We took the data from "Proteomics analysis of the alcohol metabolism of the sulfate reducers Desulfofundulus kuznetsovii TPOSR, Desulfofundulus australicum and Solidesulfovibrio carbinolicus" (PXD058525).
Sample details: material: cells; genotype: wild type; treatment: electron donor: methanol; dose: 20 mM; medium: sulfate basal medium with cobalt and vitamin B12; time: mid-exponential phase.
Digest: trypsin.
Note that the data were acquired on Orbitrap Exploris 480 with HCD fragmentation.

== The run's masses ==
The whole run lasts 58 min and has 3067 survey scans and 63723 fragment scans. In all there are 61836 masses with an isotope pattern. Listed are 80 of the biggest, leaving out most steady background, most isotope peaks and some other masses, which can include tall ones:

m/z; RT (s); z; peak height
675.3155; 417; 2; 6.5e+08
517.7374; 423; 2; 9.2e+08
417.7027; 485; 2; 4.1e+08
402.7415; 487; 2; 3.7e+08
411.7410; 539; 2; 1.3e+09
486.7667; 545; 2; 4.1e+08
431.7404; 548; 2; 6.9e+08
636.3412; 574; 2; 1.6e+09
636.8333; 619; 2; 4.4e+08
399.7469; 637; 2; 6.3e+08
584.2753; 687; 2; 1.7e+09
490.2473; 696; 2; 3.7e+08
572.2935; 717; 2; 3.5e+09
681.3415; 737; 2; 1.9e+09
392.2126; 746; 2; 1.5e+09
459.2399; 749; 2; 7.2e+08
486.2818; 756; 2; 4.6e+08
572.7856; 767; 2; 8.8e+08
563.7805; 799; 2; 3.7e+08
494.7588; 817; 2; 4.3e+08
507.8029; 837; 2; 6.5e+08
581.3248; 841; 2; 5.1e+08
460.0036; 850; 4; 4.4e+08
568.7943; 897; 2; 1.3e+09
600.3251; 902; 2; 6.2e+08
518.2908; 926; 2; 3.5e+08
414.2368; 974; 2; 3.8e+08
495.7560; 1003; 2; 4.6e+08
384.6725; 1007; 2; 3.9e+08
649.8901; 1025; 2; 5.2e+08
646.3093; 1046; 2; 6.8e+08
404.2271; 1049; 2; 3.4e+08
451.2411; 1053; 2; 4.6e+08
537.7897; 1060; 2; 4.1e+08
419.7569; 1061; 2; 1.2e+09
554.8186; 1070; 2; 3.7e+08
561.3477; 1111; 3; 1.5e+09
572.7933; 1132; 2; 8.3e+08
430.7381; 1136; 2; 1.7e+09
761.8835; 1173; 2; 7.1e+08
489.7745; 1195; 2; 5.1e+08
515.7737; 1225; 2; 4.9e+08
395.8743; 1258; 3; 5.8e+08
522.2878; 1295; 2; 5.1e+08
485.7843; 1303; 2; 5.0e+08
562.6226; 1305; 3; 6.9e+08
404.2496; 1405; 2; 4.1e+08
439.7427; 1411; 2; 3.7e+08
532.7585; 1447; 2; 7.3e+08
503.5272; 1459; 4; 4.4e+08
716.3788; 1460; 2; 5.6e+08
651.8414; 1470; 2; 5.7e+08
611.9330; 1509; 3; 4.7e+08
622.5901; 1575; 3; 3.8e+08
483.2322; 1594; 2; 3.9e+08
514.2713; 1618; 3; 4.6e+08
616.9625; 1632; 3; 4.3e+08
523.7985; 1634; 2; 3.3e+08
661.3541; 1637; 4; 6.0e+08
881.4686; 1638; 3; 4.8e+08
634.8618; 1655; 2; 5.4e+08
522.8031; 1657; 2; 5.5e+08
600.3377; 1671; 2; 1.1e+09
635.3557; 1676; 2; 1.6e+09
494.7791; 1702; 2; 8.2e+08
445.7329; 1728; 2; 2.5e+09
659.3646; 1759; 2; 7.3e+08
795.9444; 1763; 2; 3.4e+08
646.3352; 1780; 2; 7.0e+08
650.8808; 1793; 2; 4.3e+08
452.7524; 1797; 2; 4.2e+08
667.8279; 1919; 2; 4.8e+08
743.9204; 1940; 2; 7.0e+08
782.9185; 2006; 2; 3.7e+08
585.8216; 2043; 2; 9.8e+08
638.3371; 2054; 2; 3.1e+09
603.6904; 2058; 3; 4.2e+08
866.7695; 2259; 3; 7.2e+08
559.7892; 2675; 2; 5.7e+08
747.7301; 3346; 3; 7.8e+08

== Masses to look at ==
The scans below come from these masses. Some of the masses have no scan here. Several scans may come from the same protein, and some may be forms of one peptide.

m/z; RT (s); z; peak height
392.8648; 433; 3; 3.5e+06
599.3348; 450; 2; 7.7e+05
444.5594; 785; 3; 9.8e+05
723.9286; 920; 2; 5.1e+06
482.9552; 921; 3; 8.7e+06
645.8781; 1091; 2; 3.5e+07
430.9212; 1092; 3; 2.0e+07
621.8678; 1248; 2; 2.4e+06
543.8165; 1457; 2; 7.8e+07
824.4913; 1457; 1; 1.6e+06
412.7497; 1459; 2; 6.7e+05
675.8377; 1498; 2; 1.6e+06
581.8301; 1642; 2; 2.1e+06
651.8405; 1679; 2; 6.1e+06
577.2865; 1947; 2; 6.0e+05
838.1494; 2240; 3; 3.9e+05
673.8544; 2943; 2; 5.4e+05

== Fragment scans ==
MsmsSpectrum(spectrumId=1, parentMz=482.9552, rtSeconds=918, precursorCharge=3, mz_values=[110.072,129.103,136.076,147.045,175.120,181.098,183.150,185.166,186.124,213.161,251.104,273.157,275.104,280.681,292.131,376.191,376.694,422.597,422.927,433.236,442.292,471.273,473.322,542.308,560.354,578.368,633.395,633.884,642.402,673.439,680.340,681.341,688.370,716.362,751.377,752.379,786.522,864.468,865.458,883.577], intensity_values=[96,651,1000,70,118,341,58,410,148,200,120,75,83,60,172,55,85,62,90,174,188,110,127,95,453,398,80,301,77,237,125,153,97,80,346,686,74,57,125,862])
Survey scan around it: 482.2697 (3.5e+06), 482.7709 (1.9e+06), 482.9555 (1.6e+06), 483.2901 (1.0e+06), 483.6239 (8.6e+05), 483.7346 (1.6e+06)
Peaks accounted for:
mz,ion
175.120,y1+ +R
473.322,y4+ +GLK
560.354,y5+ +S
280.681,y5++
673.439,y6+ +I
786.522,y7+ +I
883.577,y8+ +P
442.292,y8++
578.368,y11++ +SGK
642.402,y12++ +Q
292.131,b2+ +YQ
633.395,y12-H2O++
633.884,y12-NH3++
275.104,b2-NH3+
186.124,GK internal
273.157,SGK internal
136.076,imm Y
Putative IDs:
1) YQSGKPIISGLKR (prob. 99%)

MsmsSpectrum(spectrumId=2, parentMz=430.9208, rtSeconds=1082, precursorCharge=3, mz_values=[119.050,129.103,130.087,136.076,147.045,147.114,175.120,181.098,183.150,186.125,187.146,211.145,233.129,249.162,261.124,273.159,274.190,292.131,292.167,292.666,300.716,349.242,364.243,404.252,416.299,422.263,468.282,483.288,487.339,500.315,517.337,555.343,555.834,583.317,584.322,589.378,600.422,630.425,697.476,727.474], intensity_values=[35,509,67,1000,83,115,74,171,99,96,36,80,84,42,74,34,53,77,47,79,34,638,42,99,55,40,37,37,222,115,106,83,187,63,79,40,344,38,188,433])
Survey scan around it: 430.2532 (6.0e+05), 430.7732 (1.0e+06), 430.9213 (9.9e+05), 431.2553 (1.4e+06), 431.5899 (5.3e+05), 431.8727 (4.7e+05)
Relative to scan 1, the neutral mass is about 156.10 Da lighter. Recurring here: that scan's b2+. Shifted by that mass, divided by the ion's charge: scan 1's y5+ to 404.252 (y4+ here), y6+ to 517.337 (y5+ here), y7+ to 630.425 (y6+ here), y8+ to 727.474 (y7+ here), y8++ to 364.243 (y7++ here).
Peaks accounted for:
mz,ion
147.114,y1+ +K
404.252,y4+ +SGL
517.337,y5+ +I
630.425,y6+ +I
727.474,y7+ +P
364.243,y7++
500.315,y10++ +SGK
292.131,b2+ +YQ
129.103,y1-H2O+
130.087,y1-NH3+
555.343,y11-H2O++
555.834,y11-NH3++
183.150,PI-CO internal
186.125,GK internal
211.145,PI internal
273.159,SGK internal
468.282,PIISG internal
136.076,imm Y
Putative IDs:
1) YQSGKPIISGLK (prob. 99%)

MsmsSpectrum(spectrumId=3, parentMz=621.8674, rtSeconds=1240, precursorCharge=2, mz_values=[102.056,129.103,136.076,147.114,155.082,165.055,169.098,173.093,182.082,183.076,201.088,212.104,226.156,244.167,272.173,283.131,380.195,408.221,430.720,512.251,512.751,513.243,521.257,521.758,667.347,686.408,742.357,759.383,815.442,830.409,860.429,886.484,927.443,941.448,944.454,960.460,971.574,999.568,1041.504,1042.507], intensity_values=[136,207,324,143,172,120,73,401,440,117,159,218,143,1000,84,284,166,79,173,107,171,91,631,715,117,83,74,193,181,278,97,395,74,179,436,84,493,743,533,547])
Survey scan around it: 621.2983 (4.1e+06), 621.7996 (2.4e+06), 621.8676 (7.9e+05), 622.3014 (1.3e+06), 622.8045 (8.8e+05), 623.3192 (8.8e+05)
Peaks accounted for:
mz,ion
147.114,y1+ +K
244.167,y2+ +P
686.408,b6+
815.442,b7+ +E
886.484,b8+ +A
999.568,b9+ +I
129.103,y1-H2O+
226.156,y2-H2O+
971.574,a9+
102.056,imm E
136.076,imm Y
Putative IDs:
1) RVYVPAEAIPK (prob. 99%)
Another precursor seems to contribute: EAPNYRVETY, 2+, precursor 621.30. Ions: y1+ 182.082, b2+ 201.088, y2+ 283.131, y5+ 667.347, y6+ 830.409, y7+ 944.454, y8+ 1041.504

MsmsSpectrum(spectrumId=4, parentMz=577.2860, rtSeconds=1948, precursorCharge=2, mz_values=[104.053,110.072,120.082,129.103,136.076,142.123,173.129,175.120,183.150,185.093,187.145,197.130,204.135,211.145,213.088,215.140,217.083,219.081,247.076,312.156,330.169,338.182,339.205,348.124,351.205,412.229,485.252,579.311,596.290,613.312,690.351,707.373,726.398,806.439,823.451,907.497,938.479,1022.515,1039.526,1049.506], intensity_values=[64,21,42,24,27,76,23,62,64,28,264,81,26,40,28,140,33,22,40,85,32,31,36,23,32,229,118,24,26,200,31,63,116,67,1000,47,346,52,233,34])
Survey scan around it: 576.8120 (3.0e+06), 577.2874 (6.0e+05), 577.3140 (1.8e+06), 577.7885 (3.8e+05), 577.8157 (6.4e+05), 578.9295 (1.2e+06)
Peaks accounted for:
mz,ion
204.135,y2+ +GK
351.205,y3+ +F
579.311,y5+ +DL
707.373,y6+ +Q
806.439,y7+ +V
907.497,y8+ +T
1022.515,y9+ +D
247.076,b2+ +MD
348.124,b3+ +T
129.103,y1-H2O+
690.351,y6-NH3+
219.081,a2+
104.053,imm M
120.082,imm F
Putative IDs:
1) MDTVQDLFGK (prob. 90%)
Another precursor seems to contribute: ITDPLQFYR, 2+, precursor 576.81. Ions: y1+ 175.120, b2+ 215.140, b3+ 330.169, y2+ 338.182, y3+ 485.252, y4+ 613.312, y5+ 726.398, y6+ 823.451, y7+ 938.479, y8+ 1039.526

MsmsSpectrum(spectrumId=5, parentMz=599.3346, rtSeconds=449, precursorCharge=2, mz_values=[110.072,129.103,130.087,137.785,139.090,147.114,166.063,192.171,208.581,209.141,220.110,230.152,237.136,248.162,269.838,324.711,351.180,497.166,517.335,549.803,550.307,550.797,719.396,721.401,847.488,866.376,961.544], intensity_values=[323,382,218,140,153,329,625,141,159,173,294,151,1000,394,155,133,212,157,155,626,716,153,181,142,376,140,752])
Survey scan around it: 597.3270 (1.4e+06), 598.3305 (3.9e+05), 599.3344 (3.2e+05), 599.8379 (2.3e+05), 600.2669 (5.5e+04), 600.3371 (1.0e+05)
Peaks accounted for:
mz,ion
147.114,y1+ +K
248.162,y2+ +T
517.335,y5+ +VGI
719.396,y7+ +SD
847.488,y8+ +K
961.544,y9+ +N
549.803,y10++ +H
237.136,b2+ +VH
351.180,b3+ +N
129.103,y1-H2O+
130.087,y1-NH3+
230.152,y2-H2O+
209.141,a2+
110.072,imm H
550.307,y10++ iso1
Putative IDs:
1) VHNKSDVGITK (prob. 99%)

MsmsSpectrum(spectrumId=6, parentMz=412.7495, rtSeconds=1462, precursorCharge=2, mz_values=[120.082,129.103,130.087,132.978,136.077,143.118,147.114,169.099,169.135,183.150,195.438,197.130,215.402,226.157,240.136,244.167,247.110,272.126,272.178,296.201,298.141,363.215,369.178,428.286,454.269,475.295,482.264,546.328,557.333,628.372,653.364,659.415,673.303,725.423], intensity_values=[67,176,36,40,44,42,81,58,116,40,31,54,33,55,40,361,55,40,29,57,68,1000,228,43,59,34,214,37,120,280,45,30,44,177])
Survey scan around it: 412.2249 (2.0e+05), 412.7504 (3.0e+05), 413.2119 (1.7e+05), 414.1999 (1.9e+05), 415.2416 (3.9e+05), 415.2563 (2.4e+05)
Peaks accounted for:
mz,ion
147.114,y1+ +K
244.167,y2+ +P
428.286,y4+ +AI
557.333,y5+ +E
628.372,y6+ +A
725.423,y7+ +P
363.215,y7++
197.130,b2+ +VP
129.103,y1-H2O+
130.087,y1-NH3+
226.157,y2-H2O+
169.135,a2+
169.099,PA internal
272.126,AEA internal
298.141,PAE internal
369.178,PAEA internal
482.264,PAEAI internal
Putative IDs:
1) VPAEAIPK (prob. 99%)

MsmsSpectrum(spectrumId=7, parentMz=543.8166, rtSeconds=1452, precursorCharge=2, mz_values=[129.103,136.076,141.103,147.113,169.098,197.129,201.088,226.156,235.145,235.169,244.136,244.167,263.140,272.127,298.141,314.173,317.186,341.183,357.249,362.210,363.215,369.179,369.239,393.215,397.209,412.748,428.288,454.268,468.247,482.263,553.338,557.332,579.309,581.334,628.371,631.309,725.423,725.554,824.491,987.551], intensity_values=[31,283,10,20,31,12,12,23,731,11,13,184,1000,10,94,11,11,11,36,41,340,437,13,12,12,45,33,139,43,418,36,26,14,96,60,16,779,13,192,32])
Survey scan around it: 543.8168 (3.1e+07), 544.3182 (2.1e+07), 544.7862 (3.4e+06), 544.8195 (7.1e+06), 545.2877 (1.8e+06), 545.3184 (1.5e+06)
Against scan 6, the neutral mass is about 262.13 Da heavier. The two peak together, so the shorter may have broken off the longer in the ion source. Recurring here: scan 6's y1+, y2+, y4+, y5+, y6+, y7+ and y7++.
Peaks accounted for:
mz,ion
147.113,y1+ +K
244.167,y2+ +P
357.249,y3+ +I
428.288,y4+ +A
557.332,y5+ +E
628.371,y6+ +A
725.423,y7+ +P
363.215,y7++
824.491,y8+ +V
412.748,y8++
987.551,y9+ +Y
263.140,b2+ +VY
362.210,b3+ +V
129.103,y1-H2O+
226.156,y2-H2O+
235.145,a2+
141.103,PA-CO internal
169.098,PA internal
197.129,VP internal
201.088,AE internal
272.127,AEA internal
298.141,PAE internal
314.173,EAI internal
369.179,PAEA internal
397.209,VPAE internal
482.263,PAEAI internal
136.076,imm Y
Putative IDs:
1) VYVPAEAIPK (prob. 99%)

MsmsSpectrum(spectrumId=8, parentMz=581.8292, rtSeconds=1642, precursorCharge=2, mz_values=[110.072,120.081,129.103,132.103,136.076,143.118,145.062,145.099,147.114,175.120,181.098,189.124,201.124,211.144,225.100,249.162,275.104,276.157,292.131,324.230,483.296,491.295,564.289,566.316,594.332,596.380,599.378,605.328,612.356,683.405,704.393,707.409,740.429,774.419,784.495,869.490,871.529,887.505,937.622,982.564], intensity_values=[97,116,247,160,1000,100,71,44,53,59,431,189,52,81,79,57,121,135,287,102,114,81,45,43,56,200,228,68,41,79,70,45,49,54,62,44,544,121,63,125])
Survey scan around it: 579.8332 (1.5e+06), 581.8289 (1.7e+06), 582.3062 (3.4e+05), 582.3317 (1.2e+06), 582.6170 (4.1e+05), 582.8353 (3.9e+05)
Compared with scan 2, this peptide measures about 128.10 Da lighter. Recurring here: scan 2's b2+. Shifted by that mass: scan 2's y4+ to 276.157 (y3+ here), y7+ to 599.378 (y6+ here).
Peaks accounted for:
mz,ion
132.103,y1+ +L
189.124,y2+ +G
276.157,y3+ +S
599.378,y6+ +PII
784.495,y8+ +GK
871.529,y9+ +S
292.131,b2+ +YQ
774.419,b7+
887.505,b8+ +I
982.564,y10-NH3+
491.295,y10-H2O++
275.104,b2-NH3+
869.490,b8-H2O+
145.062,SG internal
201.124,IS internal
211.144,PI internal
324.230,PII internal
136.076,imm Y
Putative IDs:
1) YQSGKPIISGL (prob. 99%)

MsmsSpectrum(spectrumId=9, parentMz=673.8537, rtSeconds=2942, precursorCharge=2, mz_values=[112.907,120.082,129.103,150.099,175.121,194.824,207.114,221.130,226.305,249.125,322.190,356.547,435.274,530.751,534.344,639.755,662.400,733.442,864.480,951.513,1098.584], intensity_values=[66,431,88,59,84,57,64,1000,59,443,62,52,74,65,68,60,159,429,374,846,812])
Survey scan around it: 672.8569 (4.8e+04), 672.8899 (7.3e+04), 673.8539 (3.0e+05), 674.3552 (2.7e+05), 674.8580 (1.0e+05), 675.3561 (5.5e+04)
Peaks accounted for:
mz,ion
175.121,y1+ +R
322.190,y2+ +F
435.274,y3+ +I
534.344,y4+ +V
662.400,y5+ +Q
733.442,y6+ +A
864.480,y7+ +M
951.513,y8+ +S
1098.584,y9+ +F
249.125,b2+ +TF
221.130,a2+
120.082,imm F
Putative IDs:
1) TFFSMAQVIFR (prob. 99%)

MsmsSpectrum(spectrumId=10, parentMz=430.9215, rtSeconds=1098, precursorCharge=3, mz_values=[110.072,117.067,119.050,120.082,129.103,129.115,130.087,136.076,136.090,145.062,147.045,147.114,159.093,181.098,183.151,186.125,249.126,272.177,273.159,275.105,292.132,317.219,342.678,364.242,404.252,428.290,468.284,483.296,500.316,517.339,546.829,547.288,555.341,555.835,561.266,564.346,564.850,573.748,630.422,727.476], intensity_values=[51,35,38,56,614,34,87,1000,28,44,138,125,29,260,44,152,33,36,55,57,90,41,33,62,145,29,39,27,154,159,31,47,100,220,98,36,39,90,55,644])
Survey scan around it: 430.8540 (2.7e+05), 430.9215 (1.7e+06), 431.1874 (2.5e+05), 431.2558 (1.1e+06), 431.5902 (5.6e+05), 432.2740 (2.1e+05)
Same precursor as scan 2 and at about the same time. The peaks in common include scan 2's b2+, y1+, y4+, y5+, y6+, y7+, y7++ and y10++.
Peaks accounted for:
mz,ion
147.114,y1+ +K
317.219,y3+ +GL
404.252,y4+ +S
517.339,y5+ +I
630.422,y6+ +I
727.476,y7+ +P
364.242,y7++
428.290,y8++ +K
500.316,y10++ +SG
564.346,y11++ +Q
292.132,b2+ +YQ
129.103,y1-H2O+
130.087,y1-NH3+
555.341,y11-H2O++
555.835,y11-NH3++
275.105,b2-NH3+
117.067,SG-CO internal
145.062,SG internal
186.125,GK internal
273.159,SGK internal
468.284,PIISG internal
136.076,imm Y
564.850,y11++ iso1
Putative IDs:
1) YQSGKPIISGLK (prob. 99%)

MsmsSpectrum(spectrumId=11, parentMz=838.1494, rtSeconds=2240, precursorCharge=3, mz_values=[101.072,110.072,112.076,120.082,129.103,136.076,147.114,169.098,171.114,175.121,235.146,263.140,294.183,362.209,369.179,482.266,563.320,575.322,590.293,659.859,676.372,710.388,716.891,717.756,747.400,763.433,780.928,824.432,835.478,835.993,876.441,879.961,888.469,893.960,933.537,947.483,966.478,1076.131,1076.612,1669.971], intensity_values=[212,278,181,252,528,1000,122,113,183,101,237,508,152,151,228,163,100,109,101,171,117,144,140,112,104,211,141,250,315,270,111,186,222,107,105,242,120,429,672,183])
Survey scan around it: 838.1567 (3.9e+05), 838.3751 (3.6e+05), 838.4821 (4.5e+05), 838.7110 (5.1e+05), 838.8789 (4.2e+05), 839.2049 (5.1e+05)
Compared with scan 7, the neutral mass is about 1425.81 Da heavier. The peaks in common include that scan's b2+ and b3+. Moved by the same mass, divided by the ion's charge: that scan's y2+ to 1669.971 (y16+ here), y7++ to 1076.131 (y21++ here).
Peaks accounted for:
mz,ion
175.121,y1+ +R
563.320,y5+
763.433,y7+ +SI
933.537,y9+ +GI
1669.971,y16+
835.478,y16++
1076.131,y21++
263.140,b2+ +VY
362.209,b3+ +V
235.146,a2+
369.179,PAEA internal
482.266,PAEAI internal
101.072,imm Q
136.076,imm Y
Putative IDs:
1) VYVPAEAIPKVQNGLGISILSTSR (prob. 90%)

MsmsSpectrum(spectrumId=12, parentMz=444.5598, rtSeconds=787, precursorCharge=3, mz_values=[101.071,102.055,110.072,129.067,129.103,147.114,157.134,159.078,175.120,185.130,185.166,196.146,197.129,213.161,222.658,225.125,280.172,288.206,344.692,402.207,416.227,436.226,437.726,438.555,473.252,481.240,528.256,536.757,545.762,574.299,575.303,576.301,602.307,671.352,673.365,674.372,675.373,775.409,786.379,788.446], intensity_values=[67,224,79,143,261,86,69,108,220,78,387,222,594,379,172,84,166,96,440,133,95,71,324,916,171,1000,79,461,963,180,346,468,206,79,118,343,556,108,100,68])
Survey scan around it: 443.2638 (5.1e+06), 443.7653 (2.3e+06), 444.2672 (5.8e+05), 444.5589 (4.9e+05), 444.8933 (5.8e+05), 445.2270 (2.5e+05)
Peaks accounted for:
mz,ion
175.120,y1+ +R
288.206,y2+ +L
222.658,y3++ +R
280.172,y4++ +D
344.692,y5++ +E
402.207,y6++ +D
437.726,y7++ +A
481.240,y8++ +S
545.762,y9++ +E
602.307,y10++ +I
671.352,y5-NH3+
786.379,y6-NH3+
536.757,y9-H2O++
225.125,b2-NH3+
101.071,a1+
438.555,precursor-H2O+++
159.078,SA internal
102.055,imm E
Putative IDs:
1) QIESADEDRLR (prob. 99%)

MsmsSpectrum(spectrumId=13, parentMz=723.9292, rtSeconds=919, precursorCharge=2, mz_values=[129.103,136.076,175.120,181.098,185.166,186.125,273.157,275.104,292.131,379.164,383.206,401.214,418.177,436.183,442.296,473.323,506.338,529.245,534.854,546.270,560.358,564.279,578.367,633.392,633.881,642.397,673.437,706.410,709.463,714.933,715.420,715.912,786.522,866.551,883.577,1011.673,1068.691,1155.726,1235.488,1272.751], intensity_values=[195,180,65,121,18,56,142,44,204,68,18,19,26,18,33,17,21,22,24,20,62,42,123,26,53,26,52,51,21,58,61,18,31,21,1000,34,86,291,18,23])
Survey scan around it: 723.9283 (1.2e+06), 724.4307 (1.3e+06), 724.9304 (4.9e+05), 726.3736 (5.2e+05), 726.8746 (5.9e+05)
The same neutral mass as scan 1, at another charge and at about the same time. The peaks in common include that scan's y4+, y5+, y6+, y7+, y8+, y8++, y11++ and y12++.
Peaks accounted for:
mz,ion
175.120,y1+ +R
473.323,y4+ +GLK
560.358,y5+ +S
673.437,y6+ +I
786.522,y7+ +I
883.577,y8+ +P
442.296,y8++
1011.673,y9+ +K
506.338,y9++
1068.691,y10+ +G
534.854,y10++
1155.726,y11+ +S
578.367,y11++
642.397,y12++ +Q
292.131,b2+ +YQ
379.164,b3+ +S
436.183,b4+ +G
564.279,b5+ +K
1272.751,b12+
866.551,y8-NH3+
633.392,y12-H2O++
633.881,y12-NH3++
275.104,b2-NH3+
418.177,b4-H2O+
546.270,b5-H2O+
714.933,precursor-H2O++
715.420,precursor-NH3++
186.125,GK internal
273.157,SGK internal
401.214,QSGK internal
136.076,imm Y
Putative IDs:
1) YQSGKPIISGLKR (prob. 99%)

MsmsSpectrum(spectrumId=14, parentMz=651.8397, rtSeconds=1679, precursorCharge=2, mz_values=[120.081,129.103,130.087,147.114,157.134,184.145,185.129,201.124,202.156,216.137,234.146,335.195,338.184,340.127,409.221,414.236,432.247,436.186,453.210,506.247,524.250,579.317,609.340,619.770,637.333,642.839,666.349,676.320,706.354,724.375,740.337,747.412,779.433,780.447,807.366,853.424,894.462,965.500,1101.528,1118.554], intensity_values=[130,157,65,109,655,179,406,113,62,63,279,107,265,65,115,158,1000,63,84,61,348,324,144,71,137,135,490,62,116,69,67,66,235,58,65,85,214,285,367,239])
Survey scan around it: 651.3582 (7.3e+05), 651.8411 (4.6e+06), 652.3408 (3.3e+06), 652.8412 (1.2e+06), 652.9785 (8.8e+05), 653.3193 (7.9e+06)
Peaks accounted for:
mz,ion
147.114,y1+ +K
234.146,y2+ +S
335.195,y3+ +T
432.247,y4+ +P
579.317,y5+ +F
666.349,y6+ +S
779.433,y7+ +L
894.462,y8+ +D
965.500,y9+ +A
1118.554,y10+ +H[+15.9949]
185.129,b2+ +AL
338.184,b3+ +H[+15.9949]
409.221,b4+ +A
524.250,b5+ +D
637.333,b6+ +L
129.103,y1-H2O+
130.087,y1-NH3+
216.137,y2-H2O+
414.236,y4-H2O+
1101.528,y10-NH3+
706.354,b7-H2O+
853.424,b8-H2O+
157.134,a2+
609.340,a6+
642.839,precursor-H2O++
201.124,LS internal
340.127,H[+15.9949]AD internal
453.210,LH[+15.9949]AD internal
120.081,imm F
Putative IDs:
1) ALH[+15.9949]ADLSFPTSK (prob. 90%)

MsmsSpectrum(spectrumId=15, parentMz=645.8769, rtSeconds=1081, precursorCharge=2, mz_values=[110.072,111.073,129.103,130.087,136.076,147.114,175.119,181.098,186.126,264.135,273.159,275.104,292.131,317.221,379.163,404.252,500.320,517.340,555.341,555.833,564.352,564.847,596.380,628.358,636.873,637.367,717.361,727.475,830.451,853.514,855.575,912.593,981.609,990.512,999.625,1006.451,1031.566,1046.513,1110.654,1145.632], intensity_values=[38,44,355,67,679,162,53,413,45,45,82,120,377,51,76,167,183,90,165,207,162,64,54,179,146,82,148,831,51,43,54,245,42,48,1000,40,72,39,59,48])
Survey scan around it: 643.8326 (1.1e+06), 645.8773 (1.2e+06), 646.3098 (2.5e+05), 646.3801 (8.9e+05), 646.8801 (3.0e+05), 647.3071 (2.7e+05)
The same neutral mass as scan 2, at another charge and at about the same time. Shared peaks include scan 2's b2+, y1+, y4+, y5+, y7+ and y10++.
Peaks accounted for:
mz,ion
147.114,y1+ +K
317.221,y3+ +GL
404.252,y4+ +S
517.340,y5+ +I
727.475,y7+ +PI
855.575,y8+ +K
912.593,y9+ +G
999.625,y10+ +S
500.320,y10++
564.352,y11++ +Q
292.131,b2+ +YQ
379.163,b3+ +S
1031.566,b10+
129.103,y1-H2O+
130.087,y1-NH3+
981.609,y10-H2O+
1110.654,y11-NH3+
555.341,y11-H2O++
555.833,y11-NH3++
275.104,b2-NH3+
264.135,a2+
636.873,precursor-H2O++
637.367,precursor-NH3++
186.126,GK internal
273.159,SGK internal
136.076,imm Y
Putative IDs:
1) YQSGKPIISGLK (prob. 99%)

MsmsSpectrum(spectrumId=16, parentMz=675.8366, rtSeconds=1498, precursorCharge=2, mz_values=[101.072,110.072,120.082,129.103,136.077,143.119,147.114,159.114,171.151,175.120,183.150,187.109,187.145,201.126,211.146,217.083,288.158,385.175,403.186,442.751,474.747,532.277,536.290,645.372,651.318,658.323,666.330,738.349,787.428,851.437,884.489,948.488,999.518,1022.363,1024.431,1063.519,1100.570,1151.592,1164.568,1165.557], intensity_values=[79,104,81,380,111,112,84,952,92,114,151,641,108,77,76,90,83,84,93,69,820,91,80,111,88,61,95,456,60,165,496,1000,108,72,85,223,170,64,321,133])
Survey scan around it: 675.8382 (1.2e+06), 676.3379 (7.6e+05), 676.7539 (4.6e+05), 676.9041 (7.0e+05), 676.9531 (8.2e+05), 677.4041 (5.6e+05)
Peaks accounted for:
mz,ion
175.120,y1+ +R
536.290,y4+ +M[+15.9949]LT
651.318,y5+ +D
738.349,y6+ +S
851.437,y7+ +I
948.488,y8+ +P
474.747,y8++
1063.519,y9+ +D
1164.568,y10+ +T
187.109,b2+ +SV
288.158,b3+ +T
403.186,b4+ +D
884.489,y8-CH4SO+
442.751,y8-CH4SO++
999.518,y9-CH4SO+
1100.570,y10-CH4SO+
385.175,b4-H2O+
159.114,a2+
183.150,PI-CO internal
201.126,VT internal
211.146,PI internal
217.083,TD internal
Putative IDs:
1) SVTDPISDM[+15.9949]LTR (prob. 99%)

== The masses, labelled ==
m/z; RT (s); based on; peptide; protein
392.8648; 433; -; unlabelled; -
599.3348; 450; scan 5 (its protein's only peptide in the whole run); VHNKSDVGITK; Uncharacterized protein (A0A4P6HNP7) (rests on one peptide)
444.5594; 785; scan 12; QIESADEDRLR; XRE family transcriptional regulator (A0A4P6I3W7)
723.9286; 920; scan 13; YQSGKPIISGLKR; rpsH
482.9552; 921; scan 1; YQSGKPIISGLKR; rpsH
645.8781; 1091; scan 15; YQSGKPIISGLK; rpsH
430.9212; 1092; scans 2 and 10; YQSGKPIISGLK; rpsH
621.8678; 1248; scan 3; RVYVPAEAIPK; rpsH
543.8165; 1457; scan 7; VYVPAEAIPK; rpsH
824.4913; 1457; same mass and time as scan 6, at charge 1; VPAEAIPK; rpsH
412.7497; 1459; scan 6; VPAEAIPK; rpsH
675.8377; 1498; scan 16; SVTDPISDM[+15.9949]LTR; rpsH
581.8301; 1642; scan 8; YQSGKPIISGL; rpsH
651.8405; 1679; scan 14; ALH[+15.9949]ADLSFPTSK; rpsH
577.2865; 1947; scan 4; MDTVQDLFGK; XRE family transcriptional regulator (A0A4P6I3W7)
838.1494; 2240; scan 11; VYVPAEAIPKVQNGLGISILSTSR; rpsH
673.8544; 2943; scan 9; TFFSMAQVIFR; XRE family transcriptional regulator (A0A4P6I3W7)

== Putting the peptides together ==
- Scans 1, 2, 3, 6, 7, 8, 10, 11, 13, 14, 15 and 16: 9 peptides of Small ribosomal subunit protein uS8 (rpsH, A0A4P6I3H3, Solidesulfovibrio carbinolicus). These scans cover residues 2-13, 20-31, 62-74 and 81-105 of its 127 residues.
- Scans 4, 9 and 12: 3 peptides of XRE family transcriptional regulator (C3Y92_15735, A0A4P6I3W7, Solidesulfovibrio carbinolicus). These scans cover residues 1-10 and 86-107 of its 107 residues.